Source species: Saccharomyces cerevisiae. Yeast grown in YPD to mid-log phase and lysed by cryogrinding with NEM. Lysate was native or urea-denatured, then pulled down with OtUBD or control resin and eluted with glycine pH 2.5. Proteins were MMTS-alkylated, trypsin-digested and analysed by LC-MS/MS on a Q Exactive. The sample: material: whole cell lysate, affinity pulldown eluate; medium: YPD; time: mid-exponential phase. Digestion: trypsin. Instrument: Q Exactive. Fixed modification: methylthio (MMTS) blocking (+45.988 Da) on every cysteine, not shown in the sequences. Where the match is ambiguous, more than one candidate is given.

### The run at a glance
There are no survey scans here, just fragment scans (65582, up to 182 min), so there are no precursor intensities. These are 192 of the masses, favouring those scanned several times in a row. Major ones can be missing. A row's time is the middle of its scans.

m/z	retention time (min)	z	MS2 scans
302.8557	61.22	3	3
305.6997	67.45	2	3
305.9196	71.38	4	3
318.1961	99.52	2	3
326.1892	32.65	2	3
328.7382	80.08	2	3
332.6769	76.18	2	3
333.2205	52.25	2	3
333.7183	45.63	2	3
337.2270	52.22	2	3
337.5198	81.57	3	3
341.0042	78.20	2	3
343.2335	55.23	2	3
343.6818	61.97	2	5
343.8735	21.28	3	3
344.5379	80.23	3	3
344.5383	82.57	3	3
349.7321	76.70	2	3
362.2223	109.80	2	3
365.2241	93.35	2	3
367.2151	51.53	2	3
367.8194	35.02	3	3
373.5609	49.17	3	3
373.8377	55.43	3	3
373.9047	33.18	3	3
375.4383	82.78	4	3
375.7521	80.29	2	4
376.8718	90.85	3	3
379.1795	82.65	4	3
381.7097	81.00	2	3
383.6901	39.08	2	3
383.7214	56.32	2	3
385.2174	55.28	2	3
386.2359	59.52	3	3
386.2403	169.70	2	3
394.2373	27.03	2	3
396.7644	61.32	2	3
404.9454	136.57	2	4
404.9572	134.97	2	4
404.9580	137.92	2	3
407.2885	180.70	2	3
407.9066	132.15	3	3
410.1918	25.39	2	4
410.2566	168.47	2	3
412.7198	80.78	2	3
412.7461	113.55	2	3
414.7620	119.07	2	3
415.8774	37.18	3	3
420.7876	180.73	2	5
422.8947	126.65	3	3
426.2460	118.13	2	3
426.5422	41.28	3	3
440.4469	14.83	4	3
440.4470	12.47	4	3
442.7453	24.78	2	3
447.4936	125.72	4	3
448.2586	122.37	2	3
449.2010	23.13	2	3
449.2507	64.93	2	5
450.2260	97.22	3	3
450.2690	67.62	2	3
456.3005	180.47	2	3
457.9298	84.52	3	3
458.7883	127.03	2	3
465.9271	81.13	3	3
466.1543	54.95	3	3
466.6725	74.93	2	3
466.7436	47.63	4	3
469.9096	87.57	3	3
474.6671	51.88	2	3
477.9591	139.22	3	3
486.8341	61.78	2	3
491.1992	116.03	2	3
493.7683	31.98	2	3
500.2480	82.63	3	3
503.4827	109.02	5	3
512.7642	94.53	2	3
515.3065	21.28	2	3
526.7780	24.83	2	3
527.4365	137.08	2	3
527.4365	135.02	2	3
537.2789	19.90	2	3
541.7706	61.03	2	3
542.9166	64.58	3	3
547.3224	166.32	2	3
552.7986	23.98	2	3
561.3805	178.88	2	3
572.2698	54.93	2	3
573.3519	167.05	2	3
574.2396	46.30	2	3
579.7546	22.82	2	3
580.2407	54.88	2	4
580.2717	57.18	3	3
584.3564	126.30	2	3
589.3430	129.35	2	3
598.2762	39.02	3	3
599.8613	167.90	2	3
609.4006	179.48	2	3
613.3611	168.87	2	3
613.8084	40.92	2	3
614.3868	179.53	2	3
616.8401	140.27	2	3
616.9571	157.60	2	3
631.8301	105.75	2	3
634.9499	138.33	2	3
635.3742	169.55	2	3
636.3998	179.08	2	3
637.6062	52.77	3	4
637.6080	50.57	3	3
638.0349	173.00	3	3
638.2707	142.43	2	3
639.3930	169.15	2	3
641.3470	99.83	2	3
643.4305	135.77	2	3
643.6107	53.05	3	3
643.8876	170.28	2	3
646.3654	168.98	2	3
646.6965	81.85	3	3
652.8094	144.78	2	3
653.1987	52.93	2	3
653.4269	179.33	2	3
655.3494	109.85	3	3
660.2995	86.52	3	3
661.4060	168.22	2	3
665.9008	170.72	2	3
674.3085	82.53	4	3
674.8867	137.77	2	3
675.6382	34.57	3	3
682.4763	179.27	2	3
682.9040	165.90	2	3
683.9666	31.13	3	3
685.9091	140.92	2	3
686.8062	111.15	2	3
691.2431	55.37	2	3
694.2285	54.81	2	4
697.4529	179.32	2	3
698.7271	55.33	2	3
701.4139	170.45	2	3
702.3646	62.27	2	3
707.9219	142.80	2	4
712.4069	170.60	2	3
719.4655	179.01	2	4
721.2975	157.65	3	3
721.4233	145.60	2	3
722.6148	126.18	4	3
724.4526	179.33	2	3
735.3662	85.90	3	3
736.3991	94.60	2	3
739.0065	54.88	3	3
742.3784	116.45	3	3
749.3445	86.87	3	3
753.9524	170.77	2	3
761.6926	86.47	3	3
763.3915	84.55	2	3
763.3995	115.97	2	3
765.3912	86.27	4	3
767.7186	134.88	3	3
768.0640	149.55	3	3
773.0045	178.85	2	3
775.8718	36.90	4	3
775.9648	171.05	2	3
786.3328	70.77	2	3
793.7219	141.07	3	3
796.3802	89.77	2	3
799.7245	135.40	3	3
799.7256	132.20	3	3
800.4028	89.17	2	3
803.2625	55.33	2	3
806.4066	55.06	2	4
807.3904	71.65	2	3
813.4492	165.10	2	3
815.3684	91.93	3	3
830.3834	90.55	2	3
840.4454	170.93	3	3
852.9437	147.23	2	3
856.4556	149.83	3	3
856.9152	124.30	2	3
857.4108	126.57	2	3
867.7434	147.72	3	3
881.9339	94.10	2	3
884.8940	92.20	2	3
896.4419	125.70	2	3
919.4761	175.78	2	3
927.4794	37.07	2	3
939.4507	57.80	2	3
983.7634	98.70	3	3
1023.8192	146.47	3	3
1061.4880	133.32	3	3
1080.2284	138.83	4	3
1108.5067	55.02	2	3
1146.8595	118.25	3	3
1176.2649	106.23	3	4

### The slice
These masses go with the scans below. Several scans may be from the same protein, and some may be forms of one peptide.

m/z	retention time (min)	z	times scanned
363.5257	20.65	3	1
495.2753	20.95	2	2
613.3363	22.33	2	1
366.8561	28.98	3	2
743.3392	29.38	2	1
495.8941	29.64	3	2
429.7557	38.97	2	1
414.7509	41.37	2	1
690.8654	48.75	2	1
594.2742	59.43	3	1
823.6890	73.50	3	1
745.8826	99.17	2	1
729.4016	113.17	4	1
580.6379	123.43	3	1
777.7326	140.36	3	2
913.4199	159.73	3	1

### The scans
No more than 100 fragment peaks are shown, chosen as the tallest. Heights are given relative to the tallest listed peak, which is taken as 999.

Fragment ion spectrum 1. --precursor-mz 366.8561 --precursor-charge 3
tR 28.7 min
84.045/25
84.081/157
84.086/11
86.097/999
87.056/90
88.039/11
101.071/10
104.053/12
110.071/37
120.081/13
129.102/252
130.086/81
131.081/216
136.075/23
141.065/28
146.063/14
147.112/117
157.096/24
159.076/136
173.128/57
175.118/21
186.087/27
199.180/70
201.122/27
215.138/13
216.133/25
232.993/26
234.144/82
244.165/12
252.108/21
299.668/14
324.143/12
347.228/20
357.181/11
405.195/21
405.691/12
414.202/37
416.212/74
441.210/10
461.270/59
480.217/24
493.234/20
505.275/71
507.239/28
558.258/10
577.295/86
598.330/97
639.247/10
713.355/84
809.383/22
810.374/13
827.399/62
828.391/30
Call: ISANN(+0.98)HNISK
Assignment confidence: confident
Lower-ranked matches: nothing close
Protein: Very-long-chain enoyl-CoA reductase (TSC13, Q99190)
Identified fragments: immonium K-NH3 84.08, immonium L/I 86.10, immonium N 87.06, immonium H 110.07, y_1-H2O 129.10, y_1-NH3 130.09, SA-CO internal 131.08, SA-H2O internal 141.07, y_1 147.11, SA internal 159.08, a_2 173.13, AN internal 186.09, b_2 201.12, y_2-H2O 216.13, y_2 234.14, a_3 244.17, HN internal 252.11, y_5++ 299.67, y_3 347.23, y_6++ 357.18, y_7-H2O++ 405.20, y_7-NH3++ 405.69, y_7++ 414.20, y_8-NH3++ 441.21, y_4 461.27, N(+0.98)HNI internal 480.22, y_9++ 493.23, y_5 598.33, y_6 713.36, y_7-H2O 809.38, y_7-NH3 810.37, y_7 827.40

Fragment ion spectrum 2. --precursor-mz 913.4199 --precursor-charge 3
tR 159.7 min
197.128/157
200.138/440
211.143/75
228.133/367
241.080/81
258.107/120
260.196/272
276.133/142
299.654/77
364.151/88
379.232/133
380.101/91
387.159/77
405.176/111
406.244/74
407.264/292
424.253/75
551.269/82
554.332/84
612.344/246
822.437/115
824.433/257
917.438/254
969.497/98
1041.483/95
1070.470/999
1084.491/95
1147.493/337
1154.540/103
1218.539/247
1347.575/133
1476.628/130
Call: QVPVISESFFQEEADDSM(+15.99)EFFIK
Assignment confidence: fairly confident
Lower-ranked matches: nothing close
Protein: Very-long-chain enoyl-CoA reductase (TSC13, Q99190)
Identified fragments: VP internal 197.13, a_2 200.14, b_2 228.13, QE internal 258.11, y_2 260.20, FQ internal 276.13, ESF internal 364.15, FQE internal 405.18, b_4-H2O 406.24, y_3 407.26, b_4 424.25, y_4 554.33, b_8-H2O 822.44, y_7 917.44, b_9-H2O 969.50, y_9 1147.49, y_10-CH4SO 1154.54, y_10 1218.54, y_11 1347.58, y_12 1476.63

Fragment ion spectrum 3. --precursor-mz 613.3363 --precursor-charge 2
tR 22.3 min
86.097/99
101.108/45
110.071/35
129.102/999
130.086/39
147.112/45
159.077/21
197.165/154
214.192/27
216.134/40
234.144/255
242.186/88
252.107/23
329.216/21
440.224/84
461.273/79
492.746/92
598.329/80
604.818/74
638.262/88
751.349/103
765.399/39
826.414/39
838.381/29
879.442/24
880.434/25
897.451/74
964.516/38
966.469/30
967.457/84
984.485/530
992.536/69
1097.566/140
Against scan 1, this peptide measures about 127.11 Da heavier. The peaks in common include that scan's y_1, y_2, y_4 and y_5.
Call: KISANNHNISK
Assignment confidence: confident
Lower-ranked matches: nothing close
Protein: Very-long-chain enoyl-CoA reductase (TSC13, Q99190)
Identified fragments: immonium L/I 86.10, a_1 101.11, immonium H 110.07, y_1-H2O 129.10, y_1-NH3 130.09, y_1 147.11, SA internal 159.08, a_2 214.19, y_2-H2O 216.13, y_2 234.14, b_2 242.19, NH internal 252.11, b_3 329.22, b_8++ 440.22, y_4 461.27, y_9++ 492.75, y_5 598.33, precursor-NH3++ 604.82, b_7 765.40, y_7 826.41, b_8 879.44, y_8 897.45, y_9-H2O 966.47, y_9-NH3 967.46, y_9 984.49, y_10 1097.57

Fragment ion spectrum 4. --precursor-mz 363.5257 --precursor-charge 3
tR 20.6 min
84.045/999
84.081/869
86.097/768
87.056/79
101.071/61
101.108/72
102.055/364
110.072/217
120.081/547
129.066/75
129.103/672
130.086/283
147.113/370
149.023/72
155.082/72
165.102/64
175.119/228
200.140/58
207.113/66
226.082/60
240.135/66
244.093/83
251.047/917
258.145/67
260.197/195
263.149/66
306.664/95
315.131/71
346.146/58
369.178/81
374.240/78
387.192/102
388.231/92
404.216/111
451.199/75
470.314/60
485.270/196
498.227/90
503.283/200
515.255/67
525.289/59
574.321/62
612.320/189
Call: KEEQAENLK
Assignment confidence: confident
Lower-ranked matches: nothing close
Protein: Pescadillo homolog (NOP7, P53261)
Identified fragments: immonium E-H2O 84.05, immonium K-NH3 84.08, immonium L/I 86.10, immonium N 87.06, immonium Q 101.07, a_1 101.11, immonium E 102.06, y_1-H2O 129.10, y_1-NH3 130.09, y_1 147.11, b_2-H2O 240.14, b_2 258.15, y_2 260.20, AEN internal 315.13, b_3-H2O 369.18, y_3 374.24, b_3 387.19, y_4-H2O 485.27, y_4 503.28, y_5 574.32

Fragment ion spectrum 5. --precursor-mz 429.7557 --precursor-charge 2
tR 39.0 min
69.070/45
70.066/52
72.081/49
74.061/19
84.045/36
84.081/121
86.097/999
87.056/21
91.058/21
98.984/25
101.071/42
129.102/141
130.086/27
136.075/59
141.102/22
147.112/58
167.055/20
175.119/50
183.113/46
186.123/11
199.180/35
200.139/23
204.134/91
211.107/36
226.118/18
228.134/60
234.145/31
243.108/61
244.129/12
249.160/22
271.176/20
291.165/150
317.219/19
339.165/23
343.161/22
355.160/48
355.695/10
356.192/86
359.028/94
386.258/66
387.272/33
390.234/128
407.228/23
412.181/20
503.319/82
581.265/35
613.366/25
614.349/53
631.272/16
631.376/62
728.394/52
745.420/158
Call: INQLVGSK
Assignment confidence: confident
Lower-ranked matches: nothing close
Protein: Inorganic phosphate transporter PHO86 (PHO86, P46956)
Identified fragments: immonium V 72.08, immonium Q-NH3 84.05, immonium K-NH3 84.08, immonium L/I 86.10, immonium N 87.06, immonium Q 101.07, y_1-H2O 129.10, y_1-NH3 130.09, y_1 147.11, a_2 200.14, b_2-NH3 211.11, VGS-H2O internal 226.12, b_2 228.13, y_2 234.15, NQ internal 243.11, VGS internal 244.13, y_3 291.17, b_3-NH3 339.17, b_3 356.19, y_4 390.23, y_5 503.32, y_6-H2O 613.37, y_6-NH3 614.35, y_6 631.38, y_7-NH3 728.39, y_7 745.42

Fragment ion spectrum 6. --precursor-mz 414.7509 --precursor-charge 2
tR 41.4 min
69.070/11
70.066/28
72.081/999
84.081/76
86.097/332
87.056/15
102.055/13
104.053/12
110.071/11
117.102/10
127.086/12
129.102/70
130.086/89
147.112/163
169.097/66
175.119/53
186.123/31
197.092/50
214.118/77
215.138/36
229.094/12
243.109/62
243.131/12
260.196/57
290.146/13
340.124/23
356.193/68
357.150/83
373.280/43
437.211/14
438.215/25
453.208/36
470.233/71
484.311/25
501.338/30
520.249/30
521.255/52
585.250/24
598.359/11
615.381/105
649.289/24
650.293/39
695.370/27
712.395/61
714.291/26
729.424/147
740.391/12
Call: VNNQLIK
Assignment confidence: confident
Lower-ranked matches: nothing close
Protein: Large ribosomal subunit protein uL6A (RPL9A, P05738) (or a close relative)
Identified fragments: immonium V 72.08, immonium K-NH3 84.08, immonium L/I 86.10, immonium N 87.06, y_1-H2O 129.10, y_1-NH3 130.09, y_1 147.11, a_2 186.12, b_2-NH3 197.09, b_2 214.12, NN internal 229.09, NQ internal 243.11, y_2 260.20, NQL internal 356.19, NNQ internal 357.15, y_3 373.28, NNQL internal 470.23, y_4-NH3 484.31, y_4 501.34, y_5-NH3 598.36, y_5 615.38, y_6-NH3 712.40, y_6 729.42

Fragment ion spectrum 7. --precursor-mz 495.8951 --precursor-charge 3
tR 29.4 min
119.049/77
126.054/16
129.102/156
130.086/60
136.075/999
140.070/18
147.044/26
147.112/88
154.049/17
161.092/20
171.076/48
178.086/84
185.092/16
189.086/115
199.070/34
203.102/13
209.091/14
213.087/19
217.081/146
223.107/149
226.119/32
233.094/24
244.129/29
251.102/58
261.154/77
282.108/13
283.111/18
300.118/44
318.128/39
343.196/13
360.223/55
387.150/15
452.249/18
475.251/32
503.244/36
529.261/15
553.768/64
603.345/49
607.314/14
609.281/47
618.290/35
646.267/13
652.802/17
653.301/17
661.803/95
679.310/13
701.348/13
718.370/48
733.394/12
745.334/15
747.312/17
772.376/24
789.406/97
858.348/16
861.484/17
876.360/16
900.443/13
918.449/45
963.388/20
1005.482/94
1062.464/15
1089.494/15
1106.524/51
Call: YSETSEADKDVNK
Assignment confidence: confident
Lower-ranked matches: nothing close
Protein: Pescadillo homolog (NOP7, P53261)
Identified fragments: y_1-H2O 129.10, y_1-NH3 130.09, immonium Y 136.08, y_1 147.11, TS-CO internal 161.09, TS-H2O internal 171.08, TS internal 189.09, SE-H2O internal 199.07, SE internal 217.08, a_2 223.11, b_2-H2O 233.09, y_2-NH3 244.13, b_2 251.10, y_2 261.15, SET-H2O internal 300.12, SET internal 318.13, y_3-NH3 343.20, y_3 360.22, y_4 475.25, y_9++ 503.24, y_10++ 553.77, y_5 603.35, y_11-H2O++ 609.28, y_11++ 618.29, y_12-H2O++ 652.80, y_12-H2O++ isotope 653.30, y_12++ 661.80, y_6-NH3 701.35, y_6 718.37, y_7-NH3 772.38, y_7 789.41, y_8-H2O 900.44, y_8 918.45, y_9 1005.48, y_10-NH3 1089.49, y_10 1106.52

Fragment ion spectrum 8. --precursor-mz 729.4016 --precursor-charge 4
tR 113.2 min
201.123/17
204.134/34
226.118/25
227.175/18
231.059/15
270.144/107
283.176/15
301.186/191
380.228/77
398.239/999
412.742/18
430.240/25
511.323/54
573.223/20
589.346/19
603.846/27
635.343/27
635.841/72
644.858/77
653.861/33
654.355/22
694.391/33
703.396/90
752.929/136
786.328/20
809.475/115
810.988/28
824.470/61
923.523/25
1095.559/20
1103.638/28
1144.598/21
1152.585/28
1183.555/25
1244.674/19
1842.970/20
Call: no peptide assigned

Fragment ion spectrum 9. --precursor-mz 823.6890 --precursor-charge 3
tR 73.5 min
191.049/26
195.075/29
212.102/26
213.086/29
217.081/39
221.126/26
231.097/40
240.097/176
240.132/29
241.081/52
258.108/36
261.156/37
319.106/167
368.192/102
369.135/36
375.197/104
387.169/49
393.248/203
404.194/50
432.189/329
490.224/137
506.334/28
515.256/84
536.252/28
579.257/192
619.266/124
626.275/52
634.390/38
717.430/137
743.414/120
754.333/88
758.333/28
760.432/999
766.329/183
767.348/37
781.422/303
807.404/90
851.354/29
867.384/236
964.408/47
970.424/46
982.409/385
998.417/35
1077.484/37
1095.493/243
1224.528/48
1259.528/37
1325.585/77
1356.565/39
Call: EQEKEQNEETELDTFEDNNK
Assignment confidence: confident
Lower-ranked matches: nothing close
Protein: Pescadillo homolog (NOP7, P53261)
Identified fragments: ET-H2O internal 213.09, DT internal 217.08, ET internal 231.10, b_2-H2O 240.10, b_2-NH3 241.08, b_2 258.11, y_2 261.16, b_3-H2O 369.14, y_3 375.20, y_4 490.22, y_5 619.27, b_5-H2O 626.28, b_6-H2O 754.33, y_6 766.33, y_7 867.38, y_8-H2O 964.41, y_8 982.41, b_8-NH3 998.42, y_9-H2O 1077.48, y_9 1095.49, y_10 1224.53, y_11 1325.59, b_11-H2O 1356.57

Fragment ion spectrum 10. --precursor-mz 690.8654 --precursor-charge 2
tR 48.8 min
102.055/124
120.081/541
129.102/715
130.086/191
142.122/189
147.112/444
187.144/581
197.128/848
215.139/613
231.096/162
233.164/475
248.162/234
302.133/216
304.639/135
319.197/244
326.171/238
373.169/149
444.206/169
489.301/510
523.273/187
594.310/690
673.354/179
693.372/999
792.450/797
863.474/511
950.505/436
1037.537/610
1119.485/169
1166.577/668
Call: LTESSAVVATSTSK
Assignment confidence: confident
Lower-ranked matches: nothing close
Protein: Mitochondrial MYO2 receptor-related protein 1 (MMR1, Q06324)
Identified fragments: immonium E 102.06, y_1-H2O 129.10, y_1-NH3 130.09, y_1 147.11, a_2 187.14, b_2-H2O 197.13, b_2 215.14, TE internal 231.10, b_3-H2O 326.17, y_5 523.27, y_6 594.31, y_7 693.37, y_8 792.45, y_9 863.47, y_10 950.51, y_11 1037.54, y_12 1166.58

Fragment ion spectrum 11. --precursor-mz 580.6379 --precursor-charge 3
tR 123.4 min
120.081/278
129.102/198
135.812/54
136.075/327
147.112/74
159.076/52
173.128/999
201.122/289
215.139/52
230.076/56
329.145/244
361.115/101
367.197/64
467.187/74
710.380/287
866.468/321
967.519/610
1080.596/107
Call: SLVDNMITGVTK(+114.04)GYK
Assignment confidence: fairly confident
Lower-ranked matches: nothing close
Protein: Large ribosomal subunit protein uL6A (RPL9A, P05738) (or a close relative)
Identified fragments: y_1-H2O 129.10, immonium Y 136.08, y_1 147.11, TG internal 159.08, a_2 173.13, b_2 201.12, IT internal 215.14, DN internal 230.08, VDN internal 329.15, DNM internal 361.12, y_3 367.20, y_5 710.38, y_7 866.47, y_8 967.52, y_9 1080.60

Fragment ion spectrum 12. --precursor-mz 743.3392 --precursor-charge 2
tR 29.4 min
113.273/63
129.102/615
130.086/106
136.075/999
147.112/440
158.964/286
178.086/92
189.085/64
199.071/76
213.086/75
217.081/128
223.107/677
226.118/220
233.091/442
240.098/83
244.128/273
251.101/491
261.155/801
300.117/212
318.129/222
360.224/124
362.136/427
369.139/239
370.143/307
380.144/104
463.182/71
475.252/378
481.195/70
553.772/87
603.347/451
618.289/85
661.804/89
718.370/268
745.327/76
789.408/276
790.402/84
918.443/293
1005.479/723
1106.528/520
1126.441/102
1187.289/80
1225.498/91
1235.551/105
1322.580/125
The same neutral mass as scan 7, at another charge and at about the same time. The peaks in common include that scan's y_6, y_7, y_8, y_9, y_10, y_10++, y_11++ and y_12++.
Call: YSETSEADKDVNK
Assignment confidence: confident
Lower-ranked matches: nothing close
Protein: Pescadillo homolog (NOP7, P53261)
Identified fragments: y_1-H2O 129.10, y_1-NH3 130.09, immonium Y 136.08, y_1 147.11, TS internal 189.09, SE-H2O internal 199.07, SE internal 217.08, a_2 223.11, b_2-H2O 233.09, y_2-NH3 244.13, b_2 251.10, y_2 261.16, SET-H2O internal 300.12, SET internal 318.13, y_3 360.22, b_3-H2O 362.14, b_3 380.14, b_4-H2O 463.18, y_4 475.25, b_4 481.20, y_10++ 553.77, y_5 603.35, y_11++ 618.29, y_12++ 661.80, y_6 718.37, y_7 789.41, y_8 918.44, y_9 1005.48, y_10 1106.53, b_10 1126.44, b_11 1225.50, y_11 1235.55

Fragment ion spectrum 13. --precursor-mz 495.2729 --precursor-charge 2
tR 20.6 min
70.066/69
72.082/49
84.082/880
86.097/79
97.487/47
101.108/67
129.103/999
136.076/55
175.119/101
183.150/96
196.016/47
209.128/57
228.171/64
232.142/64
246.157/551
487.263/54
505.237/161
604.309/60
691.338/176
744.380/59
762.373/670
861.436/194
Call: KVASVSGDAR
Assignment confidence: confident
Lower-ranked matches: nothing close
Protein: Origin recognition complex subunit 1 (ORC1, P54784)
Identified fragments: immonium V 72.08, immonium K-NH3 84.08, a_1 101.11, y_1 175.12, b_2 228.17, y_2 246.16, y_5 505.24, y_6 604.31, y_7 691.34, y_8 762.37, y_9 861.44

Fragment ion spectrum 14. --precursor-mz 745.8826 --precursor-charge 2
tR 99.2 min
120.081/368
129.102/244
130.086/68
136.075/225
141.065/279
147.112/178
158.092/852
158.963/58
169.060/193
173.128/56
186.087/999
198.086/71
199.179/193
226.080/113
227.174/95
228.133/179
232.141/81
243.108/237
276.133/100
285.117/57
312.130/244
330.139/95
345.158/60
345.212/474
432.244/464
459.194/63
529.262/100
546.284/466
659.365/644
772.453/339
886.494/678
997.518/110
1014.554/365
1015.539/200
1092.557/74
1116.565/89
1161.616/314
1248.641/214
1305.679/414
Call: NAGSFQNLLNSPTK
Assignment confidence: confident
Lower-ranked matches: nothing close
Protein: Mitochondrial MYO2 receptor-related protein 1 (MMR1, Q06324)
Identified fragments: immonium F 120.08, y_1-H2O 129.10, y_1-NH3 130.09, y_1 147.11, a_2 158.09, b_2-NH3 169.06, b_2 186.09, LL-CO internal 199.18, b_3-NH3 226.08, LL internal 227.17, NL internal 228.13, b_3 243.11, FQ internal 276.13, b_4-H2O 312.13, b_4 330.14, y_3 345.21, y_4 432.24, b_5-H2O 459.19, y_5-NH3 529.26, y_5 546.28, y_6 659.37, y_7 772.45, y_8 886.49, y_9-NH3 997.52, y_9 1014.55, y_10 1161.62, y_11 1248.64, y_12 1305.68

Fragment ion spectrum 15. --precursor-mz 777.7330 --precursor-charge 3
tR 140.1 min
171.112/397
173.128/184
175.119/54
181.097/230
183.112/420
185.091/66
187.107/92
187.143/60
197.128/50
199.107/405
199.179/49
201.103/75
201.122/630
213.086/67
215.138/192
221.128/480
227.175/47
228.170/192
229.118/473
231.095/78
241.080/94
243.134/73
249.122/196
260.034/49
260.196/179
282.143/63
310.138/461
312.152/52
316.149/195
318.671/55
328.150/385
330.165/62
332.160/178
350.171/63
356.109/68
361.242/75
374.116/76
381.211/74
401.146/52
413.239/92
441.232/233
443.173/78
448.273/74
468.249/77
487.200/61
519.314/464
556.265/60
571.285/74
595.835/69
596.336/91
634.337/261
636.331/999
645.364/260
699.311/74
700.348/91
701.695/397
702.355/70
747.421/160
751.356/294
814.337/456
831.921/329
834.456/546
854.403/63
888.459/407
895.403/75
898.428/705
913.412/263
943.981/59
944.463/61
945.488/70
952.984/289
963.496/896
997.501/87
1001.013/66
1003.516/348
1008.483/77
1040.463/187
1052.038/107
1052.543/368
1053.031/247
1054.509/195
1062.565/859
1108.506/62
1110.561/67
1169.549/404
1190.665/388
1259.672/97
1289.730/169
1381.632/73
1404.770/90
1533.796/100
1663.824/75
Call: LDPTEIEEDVKVESLDASTLK
Assignment confidence: confident
Lower-ranked matches: nothing close
Protein: Pescadillo homolog (NOP7, P53261)
Identified fragments: PT-CO internal 171.11, PT-H2O internal 181.10, DP-CO internal 185.09, TL-CO internal 187.14, TL-H2O internal 197.13, PT internal 199.11, a_2 201.12, DP internal 213.09, TL internal 215.14, VK internal 228.17, b_2 229.12, TE internal 231.10, EI internal 243.13, y_2 260.20, PTE-H2O internal 310.14, ESL-H2O internal 312.15, VES internal 316.15, PTE internal 328.15, ESL internal 330.17, EED-H2O internal 356.11, y_3 361.24, EED internal 374.12, PTEI internal 441.23, DPTE internal 443.17, y_4 448.27, IEED internal 487.20, y_5 519.31, b_5 556.27, y_11++ 595.84, y_11++ isotope 596.34, y_6 634.34, y_12++ 645.36, y_19+++ 701.70, y_7 747.42, y_15++ 831.92, y_8 834.46, y_16++ 888.46, b_16-NH3++ 898.43, y_17-H2O++ 943.98, y_17-NH3++ 944.46, y_9-H2O 945.49, y_17++ 952.98, y_9 963.50, y_18++ 1003.52, y_19++ 1052.04, y_10 1062.57, y_11 1190.67, y_12 1289.73, y_13 1404.77, y_14 1533.80

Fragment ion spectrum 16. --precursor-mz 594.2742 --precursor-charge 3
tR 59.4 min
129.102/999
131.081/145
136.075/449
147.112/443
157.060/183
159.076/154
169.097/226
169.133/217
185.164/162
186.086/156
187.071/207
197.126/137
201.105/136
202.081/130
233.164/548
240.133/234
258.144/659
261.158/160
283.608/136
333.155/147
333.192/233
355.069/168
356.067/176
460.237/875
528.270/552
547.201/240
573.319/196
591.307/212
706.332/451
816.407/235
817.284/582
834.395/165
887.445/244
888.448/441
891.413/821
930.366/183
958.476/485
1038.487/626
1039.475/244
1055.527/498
Call: SNDETPVFGQDQNTTK
Assignment confidence: fairly confident
Lower-ranked matches: nothing close
Protein: Protein transport protein YOS1 (YOS1, Q3E834)
Identified fragments: y_1-H2O 129.10, y_1 147.11, b_2 202.08, FGQ internal 333.16, b_5 547.20, y_5 591.31, y_6 706.33, y_7 834.40, y_8 891.41, y_9 1038.49

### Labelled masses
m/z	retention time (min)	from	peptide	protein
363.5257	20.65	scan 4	KEEQAENLK	NOP7
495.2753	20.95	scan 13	KVASVSGDAR	ORC1
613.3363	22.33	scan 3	KISANNHNISK	TSC13
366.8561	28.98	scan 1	ISANN(+0.98)HNISK	TSC13
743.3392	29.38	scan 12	YSETSEADKDVNK	NOP7
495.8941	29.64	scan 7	YSETSEADKDVNK	NOP7
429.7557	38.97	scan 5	INQLVGSK	PHO86
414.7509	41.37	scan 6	VNNQLIK	RPL9A (or a close relative)
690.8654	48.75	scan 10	LTESSAVVATSTSK	MMR1
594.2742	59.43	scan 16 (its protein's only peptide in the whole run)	SNDETPVFGQDQNTTK	YOS1 (rests on one peptide)
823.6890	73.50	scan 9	EQEKEQNEETELDTFEDNNK	NOP7
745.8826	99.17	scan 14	NAGSFQNLLNSPTK	MMR1
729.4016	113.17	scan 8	unlabelled	-
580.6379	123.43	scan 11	SLVDNMITGVTK(+114.04)GYK	RPL9A (or a close relative)
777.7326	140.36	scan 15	LDPTEIEEDVKVESLDASTLK	NOP7
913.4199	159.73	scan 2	QVPVISESFFQEEADDSM(+15.99)EFFIK	TSC13

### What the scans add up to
- Scans 1, 2 and 3: 3 peptides of Very-long-chain enoyl-CoA reductase (TSC13, Q99190). These scans cover residues 31-41 and 54-76 of its 310 residues.
- Scans 4, 7, 9, 12 and 15: 4 peptides of Pescadillo homolog (NOP7, P53261). These scans cover residues 275-295, 321-340, 525-537 and 577-585 of its 605 residues.
- Scans 6 and 11: 2 peptides of Large ribosomal subunit protein uL6A (RPL9A, P05738). These scans cover residues 48-54 and 73-87 of its 191 residues. Each could also come from a close relative.
- Scans 10 and 14: 2 peptides of Mitochondrial MYO2 receptor-related protein 1 (MMR1, Q06324). These scans cover residues 27-40 and 382-395 of its 491 residues.